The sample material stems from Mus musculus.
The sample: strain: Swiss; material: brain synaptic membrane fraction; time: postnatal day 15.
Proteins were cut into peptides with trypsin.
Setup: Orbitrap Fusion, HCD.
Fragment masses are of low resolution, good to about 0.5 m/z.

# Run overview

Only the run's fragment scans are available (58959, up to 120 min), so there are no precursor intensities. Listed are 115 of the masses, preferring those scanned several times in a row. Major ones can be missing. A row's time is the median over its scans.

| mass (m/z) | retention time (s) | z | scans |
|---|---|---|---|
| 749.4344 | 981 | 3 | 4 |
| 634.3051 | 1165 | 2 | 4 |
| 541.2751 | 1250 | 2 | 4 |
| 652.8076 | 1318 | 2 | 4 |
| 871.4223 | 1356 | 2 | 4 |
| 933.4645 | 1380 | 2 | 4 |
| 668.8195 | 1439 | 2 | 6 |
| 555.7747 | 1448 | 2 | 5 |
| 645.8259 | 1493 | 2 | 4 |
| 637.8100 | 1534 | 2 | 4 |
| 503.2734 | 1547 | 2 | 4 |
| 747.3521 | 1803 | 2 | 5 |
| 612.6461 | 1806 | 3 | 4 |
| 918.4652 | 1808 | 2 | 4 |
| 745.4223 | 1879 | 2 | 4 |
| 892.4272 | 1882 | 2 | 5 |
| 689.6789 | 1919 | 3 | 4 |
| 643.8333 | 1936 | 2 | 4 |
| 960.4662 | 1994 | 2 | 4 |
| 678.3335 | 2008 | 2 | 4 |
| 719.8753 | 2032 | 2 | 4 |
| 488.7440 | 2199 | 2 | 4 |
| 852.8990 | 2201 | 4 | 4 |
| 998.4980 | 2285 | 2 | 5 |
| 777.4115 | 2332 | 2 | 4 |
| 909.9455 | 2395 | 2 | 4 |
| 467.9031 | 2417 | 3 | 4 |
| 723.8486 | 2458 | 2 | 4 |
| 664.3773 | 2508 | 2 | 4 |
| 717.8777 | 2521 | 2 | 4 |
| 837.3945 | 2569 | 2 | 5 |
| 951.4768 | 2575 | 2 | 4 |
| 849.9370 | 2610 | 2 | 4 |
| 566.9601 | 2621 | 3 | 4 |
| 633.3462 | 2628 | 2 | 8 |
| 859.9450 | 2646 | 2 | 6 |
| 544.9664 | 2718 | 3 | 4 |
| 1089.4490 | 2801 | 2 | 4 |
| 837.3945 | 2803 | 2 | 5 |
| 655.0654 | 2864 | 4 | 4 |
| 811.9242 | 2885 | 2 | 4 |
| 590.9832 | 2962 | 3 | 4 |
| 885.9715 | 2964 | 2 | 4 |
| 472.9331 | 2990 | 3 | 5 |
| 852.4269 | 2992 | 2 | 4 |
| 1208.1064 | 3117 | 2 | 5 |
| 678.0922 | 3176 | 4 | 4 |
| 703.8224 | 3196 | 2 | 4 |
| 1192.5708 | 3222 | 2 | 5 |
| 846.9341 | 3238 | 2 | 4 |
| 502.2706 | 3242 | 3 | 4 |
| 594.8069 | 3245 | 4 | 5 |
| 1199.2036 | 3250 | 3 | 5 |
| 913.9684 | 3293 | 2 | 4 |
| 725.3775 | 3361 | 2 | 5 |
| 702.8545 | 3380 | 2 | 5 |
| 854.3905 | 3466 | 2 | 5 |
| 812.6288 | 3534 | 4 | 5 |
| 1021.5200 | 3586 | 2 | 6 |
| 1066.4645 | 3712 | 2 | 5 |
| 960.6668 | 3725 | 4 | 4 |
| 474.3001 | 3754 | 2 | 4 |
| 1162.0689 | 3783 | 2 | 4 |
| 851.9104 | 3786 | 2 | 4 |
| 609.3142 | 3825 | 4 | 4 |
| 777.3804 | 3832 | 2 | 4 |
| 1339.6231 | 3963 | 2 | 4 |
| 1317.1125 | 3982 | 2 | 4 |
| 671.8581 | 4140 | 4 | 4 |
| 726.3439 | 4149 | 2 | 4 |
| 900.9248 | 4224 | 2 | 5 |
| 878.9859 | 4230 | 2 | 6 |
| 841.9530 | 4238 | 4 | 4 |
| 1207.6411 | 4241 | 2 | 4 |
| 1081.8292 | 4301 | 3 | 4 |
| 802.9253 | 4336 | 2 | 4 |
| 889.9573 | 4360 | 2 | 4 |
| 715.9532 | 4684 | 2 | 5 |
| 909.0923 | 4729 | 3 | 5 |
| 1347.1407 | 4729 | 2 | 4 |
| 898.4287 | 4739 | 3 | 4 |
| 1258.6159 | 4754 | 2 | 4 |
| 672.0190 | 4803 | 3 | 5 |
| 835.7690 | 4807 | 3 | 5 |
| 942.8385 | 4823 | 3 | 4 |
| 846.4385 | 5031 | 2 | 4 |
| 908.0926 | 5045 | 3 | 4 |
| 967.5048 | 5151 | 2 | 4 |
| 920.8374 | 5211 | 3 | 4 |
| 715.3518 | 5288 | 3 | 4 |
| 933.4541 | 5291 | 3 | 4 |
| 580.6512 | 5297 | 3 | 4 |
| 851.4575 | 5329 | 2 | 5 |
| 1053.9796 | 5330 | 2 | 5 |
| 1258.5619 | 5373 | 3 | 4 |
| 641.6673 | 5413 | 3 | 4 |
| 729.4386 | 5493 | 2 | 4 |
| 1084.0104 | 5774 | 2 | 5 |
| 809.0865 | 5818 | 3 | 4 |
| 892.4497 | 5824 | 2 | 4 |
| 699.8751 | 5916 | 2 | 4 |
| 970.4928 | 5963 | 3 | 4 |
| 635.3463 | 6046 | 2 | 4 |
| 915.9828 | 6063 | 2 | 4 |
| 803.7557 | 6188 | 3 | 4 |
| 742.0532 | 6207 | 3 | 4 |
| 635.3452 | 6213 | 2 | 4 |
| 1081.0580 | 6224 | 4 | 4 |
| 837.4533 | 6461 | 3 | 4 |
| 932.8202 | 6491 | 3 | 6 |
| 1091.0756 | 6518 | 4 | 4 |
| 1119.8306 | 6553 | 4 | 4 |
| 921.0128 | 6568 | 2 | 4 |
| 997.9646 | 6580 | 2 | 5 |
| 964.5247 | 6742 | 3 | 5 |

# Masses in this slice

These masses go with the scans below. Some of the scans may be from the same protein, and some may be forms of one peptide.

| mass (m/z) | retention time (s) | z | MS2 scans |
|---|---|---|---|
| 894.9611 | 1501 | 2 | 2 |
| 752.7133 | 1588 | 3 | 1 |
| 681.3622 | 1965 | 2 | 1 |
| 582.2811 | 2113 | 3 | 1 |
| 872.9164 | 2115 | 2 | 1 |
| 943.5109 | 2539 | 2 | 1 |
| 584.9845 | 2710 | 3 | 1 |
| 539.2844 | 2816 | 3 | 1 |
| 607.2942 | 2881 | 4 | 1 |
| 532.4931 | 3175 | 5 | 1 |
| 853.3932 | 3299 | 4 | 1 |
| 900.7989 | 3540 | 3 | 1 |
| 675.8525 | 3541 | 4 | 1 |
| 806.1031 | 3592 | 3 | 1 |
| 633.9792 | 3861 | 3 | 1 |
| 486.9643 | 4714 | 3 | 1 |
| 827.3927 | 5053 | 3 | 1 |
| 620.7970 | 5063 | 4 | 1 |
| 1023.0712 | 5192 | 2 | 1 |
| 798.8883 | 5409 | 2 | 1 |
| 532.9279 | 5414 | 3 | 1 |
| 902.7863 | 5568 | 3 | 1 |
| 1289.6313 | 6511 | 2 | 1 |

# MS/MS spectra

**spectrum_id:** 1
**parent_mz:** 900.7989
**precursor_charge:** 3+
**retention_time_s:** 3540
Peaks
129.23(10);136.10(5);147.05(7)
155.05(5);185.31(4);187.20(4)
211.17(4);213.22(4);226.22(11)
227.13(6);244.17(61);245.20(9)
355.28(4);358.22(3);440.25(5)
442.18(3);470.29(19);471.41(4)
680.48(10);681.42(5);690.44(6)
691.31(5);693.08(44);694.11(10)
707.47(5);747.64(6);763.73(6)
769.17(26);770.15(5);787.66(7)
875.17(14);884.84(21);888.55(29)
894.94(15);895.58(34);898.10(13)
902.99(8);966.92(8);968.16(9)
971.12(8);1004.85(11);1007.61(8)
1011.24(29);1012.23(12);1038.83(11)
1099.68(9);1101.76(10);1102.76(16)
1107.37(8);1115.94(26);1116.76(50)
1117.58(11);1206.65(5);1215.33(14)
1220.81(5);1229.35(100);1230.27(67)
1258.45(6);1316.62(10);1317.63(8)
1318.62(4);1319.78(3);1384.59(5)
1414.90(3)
Sequence: LMLVEEELRRDHPAMAEPLPEPK - 0.90
From: Ras/Rap GTPase-activating protein SynGAP (Syngap1, F6SEU4)
What each peak is: 147.05 is y(1) | 244.17 is y(2) | 187.20 is y(3)++ | 470.29 is y(4) | 680.48 is y(6) | 1316.62 is y(12) | 358.22 is b(3) | 1384.59 is b(11) | 693.08 is b(11)++ | 1011.24 is b(17)++ | 1115.94 is b(19)++ | 1229.35 is b(21)++ | 129.23 is y(1)-H2O | 226.22 is y(2)-H2O | 355.28 is y(3)-H2O | 707.47 is y(13)-H2O++ | 894.94 is parent-H2O+++ | 471.41 is y(4) M+1 | 681.42 is y(6) M+1 | 1317.63 is y(12) M+1

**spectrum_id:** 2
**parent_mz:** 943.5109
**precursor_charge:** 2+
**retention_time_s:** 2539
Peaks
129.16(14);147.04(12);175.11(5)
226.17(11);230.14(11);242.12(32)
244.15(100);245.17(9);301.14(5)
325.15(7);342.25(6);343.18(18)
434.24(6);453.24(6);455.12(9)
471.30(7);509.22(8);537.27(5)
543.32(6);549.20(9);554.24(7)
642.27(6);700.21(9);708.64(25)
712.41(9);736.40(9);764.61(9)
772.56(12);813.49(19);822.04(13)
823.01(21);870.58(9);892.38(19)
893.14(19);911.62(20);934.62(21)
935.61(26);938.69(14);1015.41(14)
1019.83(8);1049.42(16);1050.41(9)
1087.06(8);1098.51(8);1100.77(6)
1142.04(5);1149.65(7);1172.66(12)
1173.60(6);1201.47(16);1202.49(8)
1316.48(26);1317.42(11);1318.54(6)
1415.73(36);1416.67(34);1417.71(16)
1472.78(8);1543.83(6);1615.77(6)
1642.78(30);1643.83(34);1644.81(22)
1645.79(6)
Sequence: IQTQPGYANTLREAVPK - 0.99
From: Solute carrier family 25 member 3 (Slc25a3, Q8VEM8)
What each peak is: 147.04 is y(1) | 244.15 is y(2) | 543.32 is y(5) | 1098.51 is y(10) | 1415.73 is y(13) | 708.64 is y(13)++ | 1644.81 is y(15) | 823.01 is y(15)++ | 242.12 is b(2) | 471.30 is b(4) | 1472.78 is b(13) | 1642.78 is b(15) | 822.04 is b(15)++ | 870.58 is b(16)++ | 129.16 is y(1)-H2O | 226.17 is y(2)-H2O | 453.24 is b(4)-H2O | 343.18 is b(3) or y(3) | 772.56 is y(14)++ or b(14)++ | 934.62 is parent-H2O++ | 1416.67 is y(13) M+1 | 1643.83 is b(15) M+1 | 1645.79 is y(15) M+1

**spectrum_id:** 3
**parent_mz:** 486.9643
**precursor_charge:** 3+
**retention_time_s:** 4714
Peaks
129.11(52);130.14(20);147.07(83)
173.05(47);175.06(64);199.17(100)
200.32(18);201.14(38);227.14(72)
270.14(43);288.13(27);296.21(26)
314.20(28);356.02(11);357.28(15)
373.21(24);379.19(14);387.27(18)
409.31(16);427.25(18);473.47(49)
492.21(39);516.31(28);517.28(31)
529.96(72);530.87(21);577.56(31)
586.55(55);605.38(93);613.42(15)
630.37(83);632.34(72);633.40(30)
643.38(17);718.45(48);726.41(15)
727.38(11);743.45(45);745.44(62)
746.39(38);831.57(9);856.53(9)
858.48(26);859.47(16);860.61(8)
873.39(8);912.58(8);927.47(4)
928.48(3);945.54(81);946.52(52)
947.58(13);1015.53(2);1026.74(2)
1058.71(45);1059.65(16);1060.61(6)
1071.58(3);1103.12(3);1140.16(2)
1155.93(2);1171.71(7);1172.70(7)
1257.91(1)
Sequence: SSILLSLIDEKLK - 0.99
From: Sacsin (Sacs, Q9JLC8)
What each peak is: 147.07 is y(1) | 517.28 is y(4) | 632.34 is y(5) | 745.44 is y(6) | 858.48 is y(7) | 945.54 is y(8) | 473.47 is y(8)++ | 1058.71 is y(9) | 529.96 is y(9)++ | 1171.71 is y(10) | 586.55 is y(10)++ | 643.38 is y(11)++ | 175.06 is b(2) | 288.13 is b(3) | 1071.58 is b(10) | 129.11 is y(1)-H2O | 927.47 is y(8)-H2O | 270.14 is b(3)-H2O | 373.21 is y(6)++ or a(4) | 633.40 is y(5) M+1 | 746.39 is y(6) M+1 | 859.47 is y(7) M+1 | 946.52 is y(8) M+1 | 1059.65 is y(9) M+1

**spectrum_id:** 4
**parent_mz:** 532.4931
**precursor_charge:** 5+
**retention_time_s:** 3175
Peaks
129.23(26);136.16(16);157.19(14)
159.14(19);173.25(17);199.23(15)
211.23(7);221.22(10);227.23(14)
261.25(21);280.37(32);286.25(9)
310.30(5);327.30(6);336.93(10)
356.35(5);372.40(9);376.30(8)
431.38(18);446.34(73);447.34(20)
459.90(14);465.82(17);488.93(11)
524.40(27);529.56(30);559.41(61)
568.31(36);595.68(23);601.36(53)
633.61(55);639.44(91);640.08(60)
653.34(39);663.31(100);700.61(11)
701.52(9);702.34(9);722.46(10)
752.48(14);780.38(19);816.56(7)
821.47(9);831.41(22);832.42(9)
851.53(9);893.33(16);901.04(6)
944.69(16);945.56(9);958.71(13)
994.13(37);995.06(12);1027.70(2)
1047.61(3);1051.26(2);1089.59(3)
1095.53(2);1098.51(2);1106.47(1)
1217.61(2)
Sequence: RPIAQWHSLKPEEEVDALLGKNK - 0.99
From: Synaptotagmin-2 (Syt2, P46097)
What each peak is: 261.25 is y(2) | 446.34 is y(4) | 559.41 is y(5) | 280.37 is y(5)++ | 336.93 is y(6)++ | 752.48 is b(6) | 488.93 is b(8)++ | 1089.59 is b(9) | 1217.61 is b(10) | 722.46 is b(12)++ | 851.53 is b(14)++ | 568.31 is b(14)+++ | 901.04 is b(15)++ | 601.36 is b(15)+++ | 958.71 is b(16)++ | 639.44 is b(16)+++ | 994.13 is b(17)++ | 663.31 is b(17)+++ | 129.23 is a(1) or y(1)-H2O | 372.40 is y(7)++ or y(3)-NH3 | 159.14 is immonium W | 447.34 is y(4) M+1

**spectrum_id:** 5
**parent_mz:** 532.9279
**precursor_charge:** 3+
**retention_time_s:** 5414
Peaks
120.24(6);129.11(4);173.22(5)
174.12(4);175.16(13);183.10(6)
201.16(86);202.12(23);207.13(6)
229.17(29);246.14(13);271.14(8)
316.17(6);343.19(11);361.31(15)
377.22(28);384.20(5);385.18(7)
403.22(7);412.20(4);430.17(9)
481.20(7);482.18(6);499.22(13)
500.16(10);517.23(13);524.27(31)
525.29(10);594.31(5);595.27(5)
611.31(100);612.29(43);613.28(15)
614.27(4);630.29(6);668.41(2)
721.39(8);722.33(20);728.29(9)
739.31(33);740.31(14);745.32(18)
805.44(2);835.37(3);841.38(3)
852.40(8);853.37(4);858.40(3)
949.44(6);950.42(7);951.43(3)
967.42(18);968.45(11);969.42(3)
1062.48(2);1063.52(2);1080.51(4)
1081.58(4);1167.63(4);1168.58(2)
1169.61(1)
Sequence: DLNSSIDLQSFMAR - 0.99
From: Ras/Rap GTPase-activating protein SynGAP (Syngap1, F6SEU4)
What each peak is: 175.16 is y(1) | 246.14 is y(2) | 377.22 is y(3) | 524.27 is y(4) | 611.31 is y(5) | 739.31 is y(6) | 852.40 is y(7) | 967.42 is y(8) | 1080.51 is y(9) | 1167.63 is y(10) | 229.17 is b(2) | 343.19 is b(3) | 430.17 is b(4) | 517.23 is b(5) | 630.29 is b(6) | 745.32 is b(7) | 858.40 is b(8) | 594.31 is y(5)-NH3 | 721.39 is y(6)-H2O | 722.33 is y(6)-NH3 | 835.37 is y(7)-NH3 | 949.44 is y(8)-H2O | 950.42 is y(8)-NH3 | 412.20 is b(4)-H2O | 499.22 is b(5)-H2O | 728.29 is b(7)-NH3 | 841.38 is b(8)-NH3 | 201.16 is a(2) | 525.29 is y(4) M+1 | 612.29 is y(5) M+1 | 740.31 is y(6) M+1 | 853.37 is y(7) M+1 | 951.43 is y(8)-NH3 M+1 | 968.45 is y(8) M+1 | 1081.58 is y(9) M+1 | 1168.58 is y(10) M+1

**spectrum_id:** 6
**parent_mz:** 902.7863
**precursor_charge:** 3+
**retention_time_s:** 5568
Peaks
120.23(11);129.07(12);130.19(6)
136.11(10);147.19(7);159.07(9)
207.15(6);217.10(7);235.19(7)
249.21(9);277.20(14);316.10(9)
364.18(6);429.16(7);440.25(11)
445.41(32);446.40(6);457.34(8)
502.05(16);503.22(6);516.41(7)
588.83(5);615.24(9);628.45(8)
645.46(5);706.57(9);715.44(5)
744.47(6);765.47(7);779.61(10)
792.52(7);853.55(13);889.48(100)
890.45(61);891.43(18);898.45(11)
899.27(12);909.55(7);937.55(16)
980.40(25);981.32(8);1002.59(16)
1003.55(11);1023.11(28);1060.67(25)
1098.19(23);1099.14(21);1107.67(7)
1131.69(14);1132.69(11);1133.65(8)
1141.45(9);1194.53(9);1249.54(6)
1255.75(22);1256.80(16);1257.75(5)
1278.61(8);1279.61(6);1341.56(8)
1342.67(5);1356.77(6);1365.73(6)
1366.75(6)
Sequence: KTLNPYFNESFSFEIPFEQIQK - 0.99
From: Synaptotagmin-2 (Syt2, P46097)
What each peak is: 147.19 is y(1) | 516.41 is y(4) | 645.46 is y(5) | 792.52 is y(6) | 889.48 is y(7) | 445.41 is y(7)++ | 1002.59 is y(8) | 502.05 is y(8)++ | 1131.69 is y(9) | 1278.61 is y(10) | 1365.73 is y(11) | 457.34 is b(4) | 1107.67 is b(9) | 1194.53 is b(10) | 1341.56 is b(11) | 909.55 is b(15)++ | 129.07 is y(1)-H2O | 628.45 is y(5)-NH3 | 440.25 is b(4)-NH3 | 779.61 is b(13)-H2O++ | 120.23 is immonium F | 136.11 is immonium Y | 890.45 is y(7) M+1 | 1003.55 is y(8) M+1 | 1132.69 is y(9) M+1 | 1279.61 is y(10) M+1 | 1342.67 is b(11) M+1 | 1366.75 is y(11) M+1

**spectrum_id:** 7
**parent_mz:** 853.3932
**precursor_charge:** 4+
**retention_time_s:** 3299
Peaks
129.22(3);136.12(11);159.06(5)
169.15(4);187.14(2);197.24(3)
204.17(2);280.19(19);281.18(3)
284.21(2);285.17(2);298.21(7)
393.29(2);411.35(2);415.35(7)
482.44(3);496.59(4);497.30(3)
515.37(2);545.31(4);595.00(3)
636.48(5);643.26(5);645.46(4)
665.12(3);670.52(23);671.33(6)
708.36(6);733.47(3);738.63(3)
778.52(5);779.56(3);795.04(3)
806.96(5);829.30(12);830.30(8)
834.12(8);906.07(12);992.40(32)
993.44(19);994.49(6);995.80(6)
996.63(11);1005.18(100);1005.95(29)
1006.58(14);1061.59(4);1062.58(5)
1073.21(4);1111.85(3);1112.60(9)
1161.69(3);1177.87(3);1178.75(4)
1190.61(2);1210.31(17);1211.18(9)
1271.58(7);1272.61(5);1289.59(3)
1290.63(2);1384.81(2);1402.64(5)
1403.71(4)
Sequence: HFTEQWYPVTLPTGSGGSGGMGSGGGGGSGGGSGGKGK - 0.90
From: Ras/Rap GTPase-activating protein SynGAP (Syngap1, F6SEU4)
What each peak is: 204.17 is y(2) | 733.47 is y(20)++ | 834.12 is y(23)++ | 906.07 is y(25)++ | 1005.18 is y(27)++ | 670.52 is y(27)+++ | 1161.69 is y(30)++ | 1210.31 is y(31)++ | 643.26 is b(5) | 829.30 is b(6) | 415.35 is b(6)++ | 992.40 is b(7) | 545.31 is b(8)++ | 595.00 is b(9)++ | 1289.59 is b(10) | 645.46 is b(10)++ | 1402.64 is b(11) | 187.14 is y(2)-NH3 | 1271.58 is b(10)-H2O | 136.12 is immonium Y | 159.06 is immonium W | 830.30 is b(6) M+1 | 993.44 is b(7) M+1 | 1290.63 is b(10) M+1 | 1403.71 is b(11) M+1

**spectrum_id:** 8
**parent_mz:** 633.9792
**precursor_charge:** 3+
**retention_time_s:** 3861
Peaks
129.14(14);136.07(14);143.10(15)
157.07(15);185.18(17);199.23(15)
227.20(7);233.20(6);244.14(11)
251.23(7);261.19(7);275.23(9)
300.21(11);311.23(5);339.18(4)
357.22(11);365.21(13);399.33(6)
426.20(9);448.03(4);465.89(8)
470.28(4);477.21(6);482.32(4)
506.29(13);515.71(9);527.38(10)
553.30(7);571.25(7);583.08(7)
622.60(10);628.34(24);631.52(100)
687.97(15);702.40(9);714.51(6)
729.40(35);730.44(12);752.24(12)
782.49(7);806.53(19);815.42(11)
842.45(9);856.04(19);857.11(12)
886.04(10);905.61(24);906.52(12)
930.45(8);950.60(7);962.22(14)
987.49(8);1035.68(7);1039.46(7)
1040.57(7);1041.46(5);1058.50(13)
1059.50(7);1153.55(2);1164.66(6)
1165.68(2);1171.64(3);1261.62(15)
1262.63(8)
Sequence: KMVDDLLDQITGGDHSR - 0.99
From: Bromodomain-containing protein 9 (Brd9, Q3UQU0)
What each peak is: 399.33 is y(3) | 628.34 is y(6) | 729.40 is y(7) | 365.21 is y(7)++ | 842.45 is y(8) | 702.40 is b(6) | 815.42 is b(7) | 930.45 is b(8) | 465.89 is b(8)++ | 1058.50 is b(9) | 1171.64 is b(10) | 157.07 is y(1)-H2O | 244.14 is y(2)-H2O | 553.30 is y(5)-H2O | 1040.57 is b(9)-H2O | 1153.55 is b(10)-H2O | 730.44 is y(7) M+1 | 1059.50 is b(9) M+1

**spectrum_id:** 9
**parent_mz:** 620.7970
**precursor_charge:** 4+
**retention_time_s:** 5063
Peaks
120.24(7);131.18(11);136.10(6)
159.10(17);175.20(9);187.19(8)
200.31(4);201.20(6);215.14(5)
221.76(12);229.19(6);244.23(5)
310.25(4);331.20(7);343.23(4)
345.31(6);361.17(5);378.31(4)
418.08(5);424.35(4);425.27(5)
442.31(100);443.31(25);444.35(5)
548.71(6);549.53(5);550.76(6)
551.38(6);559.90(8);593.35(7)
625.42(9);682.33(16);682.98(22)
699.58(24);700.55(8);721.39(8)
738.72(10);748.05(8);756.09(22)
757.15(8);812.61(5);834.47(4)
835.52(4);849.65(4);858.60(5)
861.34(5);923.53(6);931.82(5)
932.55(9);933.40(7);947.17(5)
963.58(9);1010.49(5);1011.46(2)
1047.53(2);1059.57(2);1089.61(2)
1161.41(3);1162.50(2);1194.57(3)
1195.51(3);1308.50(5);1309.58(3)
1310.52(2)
Sequence: SASGDTVFWGEHFEFNNLPAVR - 0.99
From: Ras/Rap GTPase-activating protein SynGAP (Syngap1, F6SEU4)
What each peak is: 175.20 is y(1) | 345.31 is y(3) | 442.31 is y(4) | 221.76 is y(4)++ | 1059.57 is y(9) | 858.60 is y(14)++ | 1089.61 is y(18)++ | 418.08 is b(5) | 963.58 is b(17)++ | 424.35 is y(4)-H2O | 425.27 is y(4)-NH3 | 131.18 is a(2) | 120.24 is immonium F | 443.31 is y(4) M+1

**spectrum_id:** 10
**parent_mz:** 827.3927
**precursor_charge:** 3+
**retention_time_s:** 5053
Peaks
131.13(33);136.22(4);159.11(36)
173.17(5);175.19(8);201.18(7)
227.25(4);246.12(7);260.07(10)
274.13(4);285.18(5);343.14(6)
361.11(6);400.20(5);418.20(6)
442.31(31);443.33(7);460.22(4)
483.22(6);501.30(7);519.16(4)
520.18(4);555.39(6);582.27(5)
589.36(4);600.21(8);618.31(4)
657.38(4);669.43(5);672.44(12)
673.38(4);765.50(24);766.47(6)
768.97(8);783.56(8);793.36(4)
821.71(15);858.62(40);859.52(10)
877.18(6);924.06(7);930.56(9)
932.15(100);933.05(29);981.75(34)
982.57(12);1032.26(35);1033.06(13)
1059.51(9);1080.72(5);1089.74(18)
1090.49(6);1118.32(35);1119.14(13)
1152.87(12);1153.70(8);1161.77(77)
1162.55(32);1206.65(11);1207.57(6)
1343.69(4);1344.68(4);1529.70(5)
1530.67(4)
Same neutral mass as scan 9, in a different charge state and at about the same time. The peaks in common include scan 9's b(5), y(1), y(4), y(9), y(14)++ and y(18)++.
Sequence: SASGDTVFWGEHFEFNNLPAVR - 0.99
From: Ras/Rap GTPase-activating protein SynGAP (Syngap1, F6SEU4)
What each peak is: 175.19 is y(1) | 274.13 is y(2) | 173.17 is y(3)++ | 442.31 is y(4) | 555.39 is y(5) | 669.43 is y(6) | 783.56 is y(7) | 930.56 is y(8) | 1059.51 is y(9) | 1206.65 is y(10) | 1343.69 is y(11) | 672.44 is y(11)++ | 1529.70 is y(13) | 858.62 is y(14)++ | 932.15 is y(15)++ | 981.75 is y(16)++ | 1032.26 is y(17)++ | 1089.74 is y(18)++ | 1118.32 is y(19)++ | 1161.77 is y(20)++ | 246.12 is b(3) | 418.20 is b(5) | 519.16 is b(6) | 260.07 is b(6)++ | 618.31 is b(7) | 1080.72 is y(18)-H2O++ | 285.18 is b(4)-H2O | 400.20 is b(5)-H2O | 501.30 is b(6)-H2O | 600.21 is b(7)-H2O | 131.13 is a(2) | 821.71 is parent-H2O+++ | 443.33 is y(4) M+1 | 1207.57 is y(10) M+1 | 1344.68 is y(11) M+1 | 1530.67 is y(13) M+1

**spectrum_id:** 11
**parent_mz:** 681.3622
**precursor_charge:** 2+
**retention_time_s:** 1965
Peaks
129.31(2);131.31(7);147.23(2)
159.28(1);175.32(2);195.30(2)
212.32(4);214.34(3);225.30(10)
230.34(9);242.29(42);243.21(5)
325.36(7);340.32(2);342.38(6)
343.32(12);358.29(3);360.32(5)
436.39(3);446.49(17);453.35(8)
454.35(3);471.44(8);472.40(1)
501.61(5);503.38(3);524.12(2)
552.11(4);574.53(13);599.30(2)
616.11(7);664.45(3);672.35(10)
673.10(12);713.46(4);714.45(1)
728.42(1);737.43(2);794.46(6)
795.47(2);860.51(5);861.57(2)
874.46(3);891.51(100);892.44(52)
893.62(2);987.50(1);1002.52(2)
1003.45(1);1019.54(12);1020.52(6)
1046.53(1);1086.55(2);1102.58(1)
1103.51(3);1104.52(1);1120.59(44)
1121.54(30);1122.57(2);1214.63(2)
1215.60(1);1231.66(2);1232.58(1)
Against scan 2, this peptide measures about 524.30 Da lighter. Recurring here: scan 2's b(2) and b(4). Moved by the same mass, divided by the ion's charge: that scan's y(10) to 574.53 (y(5) here), y(13) to 891.51 (y(8) here), y(13)++ to 446.49 (y(8)++ here), y(15) to 1120.59 (y(10) here).
Sequence: IQTQPGYANTLR - 0.99
From: Solute carrier family 25 member 3 (Slc25a3, Q8VEM8)
What each peak is: 175.32 is y(1) | 503.38 is y(4) | 574.53 is y(5) | 794.46 is y(7) | 891.51 is y(8) | 446.49 is y(8)++ | 1019.54 is y(9) | 1120.59 is y(10) | 242.29 is b(2) | 343.32 is b(3) | 471.44 is b(4) | 360.32 is y(6)-H2O++ | 874.46 is y(8)-NH3 | 1002.52 is y(9)-NH3 | 1103.51 is y(10)-NH3 | 225.30 is b(2)-NH3 | 325.36 is b(3)-H2O | 453.35 is b(4)-H2O | 214.34 is a(2) | 672.35 is parent-H2O++ | 472.40 is b(4) M+1 | 795.47 is y(7) M+1 | 892.44 is y(8) M+1 | 1003.45 is y(9)-NH3 M+1 | 1020.52 is y(9) M+1 | 1104.52 is y(10)-NH3 M+1 | 1121.54 is y(10) M+1

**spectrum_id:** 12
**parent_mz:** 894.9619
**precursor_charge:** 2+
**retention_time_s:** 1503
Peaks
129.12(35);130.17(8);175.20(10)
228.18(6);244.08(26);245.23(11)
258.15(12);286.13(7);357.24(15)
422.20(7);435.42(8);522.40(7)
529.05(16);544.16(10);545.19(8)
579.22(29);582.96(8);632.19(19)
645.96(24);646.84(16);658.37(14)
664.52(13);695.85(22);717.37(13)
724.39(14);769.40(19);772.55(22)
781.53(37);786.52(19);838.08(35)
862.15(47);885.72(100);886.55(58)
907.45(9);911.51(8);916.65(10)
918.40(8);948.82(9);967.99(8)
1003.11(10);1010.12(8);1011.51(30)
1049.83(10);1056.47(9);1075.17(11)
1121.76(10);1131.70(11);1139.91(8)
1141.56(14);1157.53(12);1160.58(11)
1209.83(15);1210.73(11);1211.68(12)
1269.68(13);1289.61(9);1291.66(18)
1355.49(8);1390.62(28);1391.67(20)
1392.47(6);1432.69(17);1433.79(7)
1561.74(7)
Sequence: VKEYEEEIHSLKER - 0.99
From: Ras/Rap GTPase-activating protein SynGAP (Syngap1, F6SEU4)
What each peak is: 175.20 is y(1) | 769.40 is y(6) | 1011.51 is y(8) | 1269.68 is y(10) | 1432.69 is y(11) | 1561.74 is y(12) | 781.53 is y(12)++ | 228.18 is b(2) | 357.24 is b(3) | 907.45 is b(7) | 1157.53 is b(9) | 579.22 is b(9)++ | 286.13 is y(2)-H2O | 772.55 is y(12)-H2O++ | 632.19 is b(5)-NH3 | 885.72 is parent-H2O++ | 1433.79 is y(11) M+1

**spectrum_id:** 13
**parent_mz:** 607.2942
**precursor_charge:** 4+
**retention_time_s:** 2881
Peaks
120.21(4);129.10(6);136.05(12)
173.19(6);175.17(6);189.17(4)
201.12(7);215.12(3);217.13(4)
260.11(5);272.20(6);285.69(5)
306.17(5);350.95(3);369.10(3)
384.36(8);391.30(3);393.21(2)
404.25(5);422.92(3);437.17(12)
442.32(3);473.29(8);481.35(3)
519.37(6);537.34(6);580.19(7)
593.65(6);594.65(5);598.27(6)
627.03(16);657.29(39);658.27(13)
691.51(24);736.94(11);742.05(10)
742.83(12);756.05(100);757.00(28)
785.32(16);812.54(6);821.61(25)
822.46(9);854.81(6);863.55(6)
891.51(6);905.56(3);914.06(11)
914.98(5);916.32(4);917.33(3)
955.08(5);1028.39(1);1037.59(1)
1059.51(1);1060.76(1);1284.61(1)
Sequence: TRSQPMVLRGPSAEMQGYMMR - 0.99
From: Ras/Rap GTPase-activating protein SynGAP (Syngap1, F6SEU4)
What each peak is: 175.17 is y(1) | 306.17 is y(2) | 437.17 is y(3) | 657.29 is y(5) | 785.32 is y(6) | 393.21 is y(6)++ | 916.32 is y(7) | 863.55 is y(15)++ | 173.19 is b(3)++ | 473.29 is b(4) | 285.69 is b(5)++ | 691.51 is b(13)++ | 756.05 is b(14)++ | 821.61 is b(15)++ | 914.06 is b(17)++ | 812.54 is b(15)-H2O++ | 136.05 is immonium Y | 658.27 is y(5) M+1

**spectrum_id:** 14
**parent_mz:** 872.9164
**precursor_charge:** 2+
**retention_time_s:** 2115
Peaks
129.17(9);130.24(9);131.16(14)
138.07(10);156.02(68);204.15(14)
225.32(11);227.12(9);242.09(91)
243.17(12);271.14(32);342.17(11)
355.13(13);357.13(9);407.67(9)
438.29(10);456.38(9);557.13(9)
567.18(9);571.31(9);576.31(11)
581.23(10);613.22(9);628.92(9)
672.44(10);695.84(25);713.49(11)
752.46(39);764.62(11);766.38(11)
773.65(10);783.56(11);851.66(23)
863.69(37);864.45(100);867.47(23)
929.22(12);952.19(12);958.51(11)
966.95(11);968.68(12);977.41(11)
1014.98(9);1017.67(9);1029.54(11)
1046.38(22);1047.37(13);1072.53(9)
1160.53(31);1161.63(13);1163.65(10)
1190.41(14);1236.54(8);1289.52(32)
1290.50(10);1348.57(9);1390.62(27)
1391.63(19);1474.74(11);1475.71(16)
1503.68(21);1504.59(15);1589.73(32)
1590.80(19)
Sequence: LQITENGEFRNTADH - 0.99
From: Ras/Rap GTPase-activating protein SynGAP (Syngap1, F6SEU4)
What each peak is: 156.02 is y(1) | 271.14 is y(2) | 342.17 is y(3) | 557.13 is y(5) | 1046.38 is y(9) | 1160.53 is y(10) | 1289.52 is y(11) | 1390.62 is y(12) | 695.84 is y(12)++ | 1503.68 is y(13) | 752.46 is y(13)++ | 242.09 is b(2) | 355.13 is b(3) | 456.38 is b(4) | 1474.74 is b(13) | 1589.73 is b(14) | 138.07 is y(1)-H2O | 438.29 is b(4)-H2O | 867.47 is b(8)-H2O | 863.69 is parent-H2O++ | 1047.37 is y(9) M+1 | 1161.63 is y(10) M+1 | 1290.50 is y(11) M+1 | 1391.63 is y(12) M+1 | 1504.59 is y(13) M+1 | 1590.80 is b(14) M+1

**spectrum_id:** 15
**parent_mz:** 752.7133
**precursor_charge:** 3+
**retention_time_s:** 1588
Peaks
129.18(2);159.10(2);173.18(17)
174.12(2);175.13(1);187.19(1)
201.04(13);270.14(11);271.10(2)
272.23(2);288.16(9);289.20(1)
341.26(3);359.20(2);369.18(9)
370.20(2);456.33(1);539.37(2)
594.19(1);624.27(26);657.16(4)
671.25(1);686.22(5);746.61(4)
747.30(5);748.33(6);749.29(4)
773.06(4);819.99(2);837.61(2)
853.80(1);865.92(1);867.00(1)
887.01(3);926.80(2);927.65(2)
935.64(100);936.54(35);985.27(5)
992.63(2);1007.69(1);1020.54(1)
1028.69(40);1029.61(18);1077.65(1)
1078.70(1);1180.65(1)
Sequence: TVSVPVEGRPHGEHEYHLGR - 0.99
From: Ras/Rap GTPase-activating protein SynGAP (Syngap1, F6SEU4)
What each peak is: 773.06 is y(13)++ | 837.61 is y(14)++ | 887.01 is y(15)++ | 935.64 is y(16)++ | 624.27 is y(16)+++ | 985.27 is y(17)++ | 1028.69 is y(18)++ | 686.22 is y(18)+++ | 201.04 is b(2) | 288.16 is b(3) | 270.14 is b(3)-H2O | 369.18 is b(4)-H2O | 173.18 is a(2) or y(3)++ | 370.20 is b(4)-H2O M+1

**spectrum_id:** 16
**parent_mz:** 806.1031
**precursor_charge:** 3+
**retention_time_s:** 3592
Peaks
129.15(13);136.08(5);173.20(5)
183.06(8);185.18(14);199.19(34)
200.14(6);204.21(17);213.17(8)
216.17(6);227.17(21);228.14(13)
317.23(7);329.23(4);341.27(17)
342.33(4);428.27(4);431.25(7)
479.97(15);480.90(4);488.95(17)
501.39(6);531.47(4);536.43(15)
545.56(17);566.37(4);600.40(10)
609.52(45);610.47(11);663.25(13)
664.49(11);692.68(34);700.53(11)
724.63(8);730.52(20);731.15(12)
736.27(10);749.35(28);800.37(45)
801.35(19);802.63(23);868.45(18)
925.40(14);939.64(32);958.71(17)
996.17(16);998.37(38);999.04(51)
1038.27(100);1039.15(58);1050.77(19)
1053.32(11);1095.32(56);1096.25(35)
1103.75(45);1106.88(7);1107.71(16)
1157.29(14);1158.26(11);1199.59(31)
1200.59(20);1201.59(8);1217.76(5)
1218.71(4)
Compared with scan 4, this peptide measures about 242.14 Da lighter. The peaks in common include that scan's b(8)++, b(10), b(16)++ and b(17)+++. Shifted by that mass: that scan's y(4) to 204.21 (y(2) here), y(5) to 317.23 (y(3) here).
Sequence: RPIAQWHSLKPEEEVDALLGK - 0.90
From: Synaptotagmin-2 (Syt2, P46097)
What each peak is: 204.21 is y(2) | 317.23 is y(3) | 501.39 is y(5) | 1199.59 is y(11) | 566.37 is b(5) | 488.95 is b(8)++ | 545.56 is b(9)++ | 1217.76 is b(10) | 609.52 is b(10)++ | 958.71 is b(16)++ | 663.25 is b(17)+++ | 1050.77 is b(18)++ | 129.15 is a(1) or y(1)-H2O | 600.40 is y(11)++ or b(10)-H2O++ | 800.37 is parent-H2O+++ | 1200.59 is y(11) M+1 | 1218.71 is b(10) M+1

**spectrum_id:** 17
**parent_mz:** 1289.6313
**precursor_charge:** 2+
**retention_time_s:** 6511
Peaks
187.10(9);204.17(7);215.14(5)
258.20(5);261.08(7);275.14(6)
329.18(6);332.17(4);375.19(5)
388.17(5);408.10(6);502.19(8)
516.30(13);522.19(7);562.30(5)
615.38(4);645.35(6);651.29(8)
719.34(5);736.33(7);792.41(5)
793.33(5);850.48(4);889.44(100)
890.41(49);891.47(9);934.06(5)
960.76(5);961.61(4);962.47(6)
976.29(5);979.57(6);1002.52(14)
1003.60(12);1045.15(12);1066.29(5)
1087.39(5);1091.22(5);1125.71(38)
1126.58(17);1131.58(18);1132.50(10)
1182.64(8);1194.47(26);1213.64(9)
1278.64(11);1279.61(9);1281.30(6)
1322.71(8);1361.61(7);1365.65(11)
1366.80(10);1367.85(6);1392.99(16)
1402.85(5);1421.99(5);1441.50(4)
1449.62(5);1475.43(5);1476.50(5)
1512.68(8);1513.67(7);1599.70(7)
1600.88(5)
Relative to scan 6, this peptide measures about 128.09 Da lighter. The peaks in common include that scan's y(4), y(5), y(6), y(7), y(8), y(9), y(10) and y(11). Shifted by that mass: scan 6's b(4) to 329.18 (b(3) here), b(9) to 979.57 (b(8) here), b(11) to 1213.64 (b(10) here).
Sequence: TLNPYFNESFSFEIPFEQIQK - 0.99
From: Synaptotagmin-2 (Syt2, P46097)
What each peak is: 275.14 is y(2) | 388.17 is y(3) | 516.30 is y(4) | 645.35 is y(5) | 792.41 is y(6) | 889.44 is y(7) | 1002.52 is y(8) | 1131.58 is y(9) | 1278.64 is y(10) | 1365.65 is y(11) | 1512.68 is y(12) | 1599.70 is y(13) | 1125.71 is y(18)++ | 1182.64 is y(19)++ | 215.14 is b(2) | 329.18 is b(3) | 736.33 is b(6) | 850.48 is b(7) | 979.57 is b(8) | 1213.64 is b(10) | 258.20 is y(2)-NH3 | 408.10 is b(4)-H2O | 719.34 is b(6)-NH3 | 962.47 is b(8)-NH3 | 187.10 is a(2) | 890.41 is y(7) M+1 | 1132.50 is y(9) M+1 | 1279.61 is y(10) M+1 | 1366.80 is y(11) M+1 | 1513.67 is y(12) M+1 | 1600.88 is y(13) M+1

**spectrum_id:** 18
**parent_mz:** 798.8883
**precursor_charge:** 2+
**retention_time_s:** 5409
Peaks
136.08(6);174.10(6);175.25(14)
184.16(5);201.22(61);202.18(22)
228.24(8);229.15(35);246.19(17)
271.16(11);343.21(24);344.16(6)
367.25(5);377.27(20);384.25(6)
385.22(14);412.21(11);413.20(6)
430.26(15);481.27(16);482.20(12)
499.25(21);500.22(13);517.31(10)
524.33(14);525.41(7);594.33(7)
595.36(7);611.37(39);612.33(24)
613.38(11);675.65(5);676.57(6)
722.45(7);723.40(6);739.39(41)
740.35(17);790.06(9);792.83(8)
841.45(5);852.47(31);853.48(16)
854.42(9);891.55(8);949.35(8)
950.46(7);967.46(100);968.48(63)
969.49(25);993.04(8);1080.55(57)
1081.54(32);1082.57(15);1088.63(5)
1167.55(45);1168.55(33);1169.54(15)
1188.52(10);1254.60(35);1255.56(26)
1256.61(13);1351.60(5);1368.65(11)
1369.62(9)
The same neutral mass as scan 5, in a different charge state and at about the same time. Recurring here: scan 5's y(3), y(4), y(5), y(6), y(7), y(8), y(9) and y(10).
Sequence: DLNSSIDLQSFMAR - 0.99
From: Ras/Rap GTPase-activating protein SynGAP (Syngap1, F6SEU4)
What each peak is: 175.25 is y(1) | 246.19 is y(2) | 377.27 is y(3) | 524.33 is y(4) | 611.37 is y(5) | 739.39 is y(6) | 852.47 is y(7) | 967.46 is y(8) | 1080.55 is y(9) | 1167.55 is y(10) | 1254.60 is y(11) | 1368.65 is y(12) | 229.15 is b(2) | 343.21 is b(3) | 430.26 is b(4) | 517.31 is b(5) | 228.24 is y(2)-H2O | 594.33 is y(5)-NH3 | 722.45 is y(6)-NH3 | 949.35 is y(8)-H2O | 412.21 is b(4)-H2O | 499.25 is b(5)-H2O | 841.45 is b(8)-NH3 | 201.22 is a(2) | 790.06 is parent-H2O++ | 740.35 is y(6) M+1 | 853.48 is y(7) M+1 | 968.48 is y(8) M+1 | 1081.54 is y(9) M+1 | 1168.55 is y(10) M+1 | 1255.56 is y(11) M+1 | 1369.62 is y(12) M+1

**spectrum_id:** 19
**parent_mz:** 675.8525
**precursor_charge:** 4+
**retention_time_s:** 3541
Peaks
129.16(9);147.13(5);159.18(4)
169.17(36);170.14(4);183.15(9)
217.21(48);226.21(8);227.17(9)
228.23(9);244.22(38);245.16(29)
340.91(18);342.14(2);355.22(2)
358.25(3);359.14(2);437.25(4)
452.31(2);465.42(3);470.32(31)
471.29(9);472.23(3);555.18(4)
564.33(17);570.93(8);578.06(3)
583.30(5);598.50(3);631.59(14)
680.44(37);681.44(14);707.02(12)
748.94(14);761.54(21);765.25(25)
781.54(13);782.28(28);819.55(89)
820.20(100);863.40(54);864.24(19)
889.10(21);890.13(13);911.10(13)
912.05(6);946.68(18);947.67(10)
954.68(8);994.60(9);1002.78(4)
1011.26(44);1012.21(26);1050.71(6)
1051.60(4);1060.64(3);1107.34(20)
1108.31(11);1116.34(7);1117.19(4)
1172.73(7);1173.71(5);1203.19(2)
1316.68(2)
The same neutral mass as scan 1, at another charge and at about the same time. Recurring here: that scan's b(3), b(17)++, b(19)++, y(1), y(2), y(4), y(6) and y(12).
Sequence: LMLVEEELRRDHPAMAEPLPEPK - 0.99
From: Ras/Rap GTPase-activating protein SynGAP (Syngap1, F6SEU4)
What each peak is: 147.13 is y(1) | 244.22 is y(2) | 470.32 is y(4) | 583.30 is y(5) | 680.44 is y(6) | 340.91 is y(6)++ | 1316.68 is y(12) | 748.94 is y(19)+++ | 819.55 is y(21)+++ | 358.25 is b(3) | 761.54 is b(12)++ | 564.33 is b(14)+++ | 911.10 is b(15)++ | 946.68 is b(16)++ | 631.59 is b(16)+++ | 1011.26 is b(17)++ | 707.02 is b(18)+++ | 1116.34 is b(19)++ | 129.16 is y(1)-H2O | 226.21 is y(2)-H2O | 994.60 is y(9)-NH3 | 1050.71 is b(18)-H2O++ | 1107.34 is b(19)-H2O++ | 217.21 is a(2) | 227.17 is b(2)-H2O or y(2)-NH3 | 471.29 is y(4) M+1 | 681.44 is y(6) M+1

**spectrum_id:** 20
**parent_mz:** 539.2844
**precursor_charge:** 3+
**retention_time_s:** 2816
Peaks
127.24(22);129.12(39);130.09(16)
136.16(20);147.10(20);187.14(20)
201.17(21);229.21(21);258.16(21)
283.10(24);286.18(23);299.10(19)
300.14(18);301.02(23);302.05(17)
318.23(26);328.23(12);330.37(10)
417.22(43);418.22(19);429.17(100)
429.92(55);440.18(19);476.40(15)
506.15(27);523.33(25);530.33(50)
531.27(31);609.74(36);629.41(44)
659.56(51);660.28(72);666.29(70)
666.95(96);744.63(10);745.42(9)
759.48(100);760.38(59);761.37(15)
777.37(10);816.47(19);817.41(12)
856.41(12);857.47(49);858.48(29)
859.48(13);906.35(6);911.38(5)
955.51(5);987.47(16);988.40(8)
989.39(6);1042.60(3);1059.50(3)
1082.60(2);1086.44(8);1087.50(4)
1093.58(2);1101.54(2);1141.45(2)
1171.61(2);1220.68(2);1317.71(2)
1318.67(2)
Sequence: VKDSDDVPMVLVGNK - 0.99
From: GTPase NRas (Nras, P08556) (or a close relative)
What each peak is: 147.10 is y(1) | 318.23 is y(3) | 417.22 is y(4) | 530.33 is y(5) | 629.41 is y(6) | 857.47 is y(8) | 660.28 is b(6) | 856.41 is b(8) | 987.47 is b(9) | 1086.44 is b(10) | 129.12 is y(1)-H2O | 1171.61 is a(11) | 429.17 is y(8)++ or b(8)++ | 858.48 is y(8) M+1 | 988.40 is b(9) M+1 | 1087.50 is b(10) M+1

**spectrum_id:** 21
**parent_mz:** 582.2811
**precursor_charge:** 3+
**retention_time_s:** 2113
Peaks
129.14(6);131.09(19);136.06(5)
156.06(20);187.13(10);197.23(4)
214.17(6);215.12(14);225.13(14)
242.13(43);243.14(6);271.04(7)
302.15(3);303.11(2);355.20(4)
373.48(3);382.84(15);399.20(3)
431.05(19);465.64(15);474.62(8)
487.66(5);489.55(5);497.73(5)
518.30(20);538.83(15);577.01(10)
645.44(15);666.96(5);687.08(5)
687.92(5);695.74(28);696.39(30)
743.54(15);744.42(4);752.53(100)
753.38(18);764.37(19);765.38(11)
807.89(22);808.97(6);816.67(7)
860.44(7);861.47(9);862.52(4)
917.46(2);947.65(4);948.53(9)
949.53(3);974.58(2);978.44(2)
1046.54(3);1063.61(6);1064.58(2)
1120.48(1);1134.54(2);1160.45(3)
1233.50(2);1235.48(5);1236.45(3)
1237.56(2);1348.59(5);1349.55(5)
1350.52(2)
The same neutral mass as scan 14, at another charge and at about the same time. Recurring here: that scan's b(2), b(3), y(1), y(2), y(9), y(10), y(12)++ and y(13)++.
Sequence: LQITENGEFRNTADH - 0.99
From: Ras/Rap GTPase-activating protein SynGAP (Syngap1, F6SEU4)
What each peak is: 156.06 is y(1) | 271.04 is y(2) | 136.06 is y(2)++ | 860.44 is y(7) | 431.05 is y(7)++ | 1046.54 is y(9) | 1160.45 is y(10) | 645.44 is y(11)++ | 695.74 is y(12)++ | 752.53 is y(13)++ | 816.67 is y(14)++ | 242.13 is b(2) | 355.20 is b(3) | 743.54 is y(13)-H2O++ | 225.13 is b(2)-NH3 | 214.17 is a(2)

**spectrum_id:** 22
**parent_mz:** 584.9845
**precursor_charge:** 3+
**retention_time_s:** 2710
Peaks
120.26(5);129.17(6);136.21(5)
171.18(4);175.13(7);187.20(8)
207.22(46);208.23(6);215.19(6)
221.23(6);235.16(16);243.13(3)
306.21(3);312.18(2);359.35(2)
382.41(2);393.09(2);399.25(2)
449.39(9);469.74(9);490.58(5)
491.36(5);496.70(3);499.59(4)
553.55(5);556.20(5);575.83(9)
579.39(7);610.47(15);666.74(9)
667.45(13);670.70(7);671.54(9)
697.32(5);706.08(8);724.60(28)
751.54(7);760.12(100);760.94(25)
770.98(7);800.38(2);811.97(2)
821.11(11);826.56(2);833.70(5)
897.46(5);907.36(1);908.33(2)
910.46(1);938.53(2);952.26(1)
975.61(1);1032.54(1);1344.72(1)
Sequence: SFADINLYREQIKR - 0.98
From: GTPase NRas (Nras, P08556)
What each peak is: 175.13 is y(1) | 496.70 is y(7)++ | 553.55 is y(8)++ | 610.47 is y(9)++ | 666.74 is y(10)++ | 724.60 is y(11)++ | 760.12 is y(12)++ | 833.70 is y(13)++ | 556.20 is y(13)+++ | 235.16 is b(2) | 306.21 is b(3) | 207.22 is a(2) | 120.26 is immonium F | 136.21 is immonium Y

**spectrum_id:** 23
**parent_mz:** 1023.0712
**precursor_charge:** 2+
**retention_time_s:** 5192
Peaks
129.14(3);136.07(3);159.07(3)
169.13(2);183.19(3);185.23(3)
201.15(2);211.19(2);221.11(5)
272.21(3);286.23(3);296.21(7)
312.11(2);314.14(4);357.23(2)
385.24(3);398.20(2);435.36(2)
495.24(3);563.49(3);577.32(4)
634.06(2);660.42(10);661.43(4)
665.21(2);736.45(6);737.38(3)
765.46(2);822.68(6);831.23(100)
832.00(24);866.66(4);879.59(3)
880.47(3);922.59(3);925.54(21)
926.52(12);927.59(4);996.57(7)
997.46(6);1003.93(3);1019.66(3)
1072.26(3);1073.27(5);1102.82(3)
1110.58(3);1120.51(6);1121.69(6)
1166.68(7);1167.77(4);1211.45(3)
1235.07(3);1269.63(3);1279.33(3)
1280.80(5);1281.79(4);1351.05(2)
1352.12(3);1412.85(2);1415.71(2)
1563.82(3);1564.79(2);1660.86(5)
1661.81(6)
Sequence: VTLAPPWNGLAPPAPPPPPR - 0.99
From: Ras/Rap GTPase-activating protein SynGAP (Syngap1, F6SEU4)
What each peak is: 272.21 is y(2) | 563.49 is y(5) | 660.42 is y(6) | 925.54 is y(9) | 996.57 is y(10) | 1166.68 is y(12) | 1280.80 is y(13) | 1563.82 is y(15) | 1660.86 is y(16) | 831.23 is y(16)++ | 866.66 is y(17)++ | 201.15 is b(2) | 314.14 is b(3) | 385.24 is b(4) | 765.46 is b(7) | 879.59 is b(8) | 1120.51 is b(11) | 183.19 is b(2)-H2O | 296.21 is b(3)-H2O | 286.23 is a(3) | 357.23 is a(4) | 159.07 is immonium W | 661.43 is y(6) M+1 | 926.52 is y(9) M+1 | 1167.77 is y(12) M+1 | 1281.79 is y(13) M+1 | 1564.79 is y(15) M+1 | 1661.81 is y(16) M+1

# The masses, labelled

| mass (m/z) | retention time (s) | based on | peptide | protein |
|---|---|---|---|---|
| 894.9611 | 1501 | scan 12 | VKEYEEEIHSLKER | Syngap1 |
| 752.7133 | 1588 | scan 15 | TVSVPVEGRPHGEHEYHLGR | Syngap1 |
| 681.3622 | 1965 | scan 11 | IQTQPGYANTLR | Slc25a3 |
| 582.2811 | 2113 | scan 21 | LQITENGEFRNTADH | Syngap1 |
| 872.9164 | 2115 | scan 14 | LQITENGEFRNTADH | Syngap1 |
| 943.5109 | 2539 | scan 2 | IQTQPGYANTLREAVPK | Slc25a3 |
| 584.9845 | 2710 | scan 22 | SFADINLYREQIKR | Nras |
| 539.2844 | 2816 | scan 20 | VKDSDDVPMVLVGNK | Nras (or a close relative) |
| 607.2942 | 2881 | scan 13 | TRSQPMVLRGPSAEMQGYMMR | Syngap1 |
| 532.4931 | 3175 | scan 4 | RPIAQWHSLKPEEEVDALLGKNK | Syt2 |
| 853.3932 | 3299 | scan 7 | HFTEQWYPVTLPTGSGGSGGMGSGGGGGSGGGSGGKGK | Syngap1 |
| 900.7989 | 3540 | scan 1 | LMLVEEELRRDHPAMAEPLPEPK | Syngap1 |
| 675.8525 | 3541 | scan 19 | LMLVEEELRRDHPAMAEPLPEPK | Syngap1 |
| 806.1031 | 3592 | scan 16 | RPIAQWHSLKPEEEVDALLGK | Syt2 |
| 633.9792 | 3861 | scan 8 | KMVDDLLDQITGGDHSR | Brd9 |
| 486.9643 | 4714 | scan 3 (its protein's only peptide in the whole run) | SSILLSLIDEKLK | Sacs (rests on one peptide) |
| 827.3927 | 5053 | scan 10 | SASGDTVFWGEHFEFNNLPAVR | Syngap1 |
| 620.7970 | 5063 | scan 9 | SASGDTVFWGEHFEFNNLPAVR | Syngap1 |
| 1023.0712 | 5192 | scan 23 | VTLAPPWNGLAPPAPPPPPR | Syngap1 |
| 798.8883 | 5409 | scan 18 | DLNSSIDLQSFMAR | Syngap1 |
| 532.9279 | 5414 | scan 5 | DLNSSIDLQSFMAR | Syngap1 |
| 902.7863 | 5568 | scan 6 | KTLNPYFNESFSFEIPFEQIQK | Syt2 |
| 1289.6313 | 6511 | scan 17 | TLNPYFNESFSFEIPFEQIQK | Syt2 |

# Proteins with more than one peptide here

- Scans 1, 5, 7, 9, 10, 12, 13, 14, 15, 18, 19, 21 and 23: 9 peptides of Ras/Rap GTPase-activating protein SynGAP (Syngap1, F6SEU4). These scans cover residues 85-104, 300-321, 357-394, 741-775, 1192-1205, 1263-1285 and 1306-1340 of its 1340 residues.
- Scans 2 and 11: 2 peptides of Solute carrier family 25 member 3 (Slc25a3, Q8VEM8). These scans cover residues 185-201 of its 357 residues.
- Scans 4, 6, 16 and 17: 4 peptides of Synaptotagmin-2 (Syt2, P46097). These scans cover residues 334-355 and 400-422 of its 422 residues.
- Scans 20 and 22: 2 peptides of GTPase NRas (Nras, P08556). These scans cover residues 89-117 of its 189 residues. 1 of the peptides could also come from a close relative.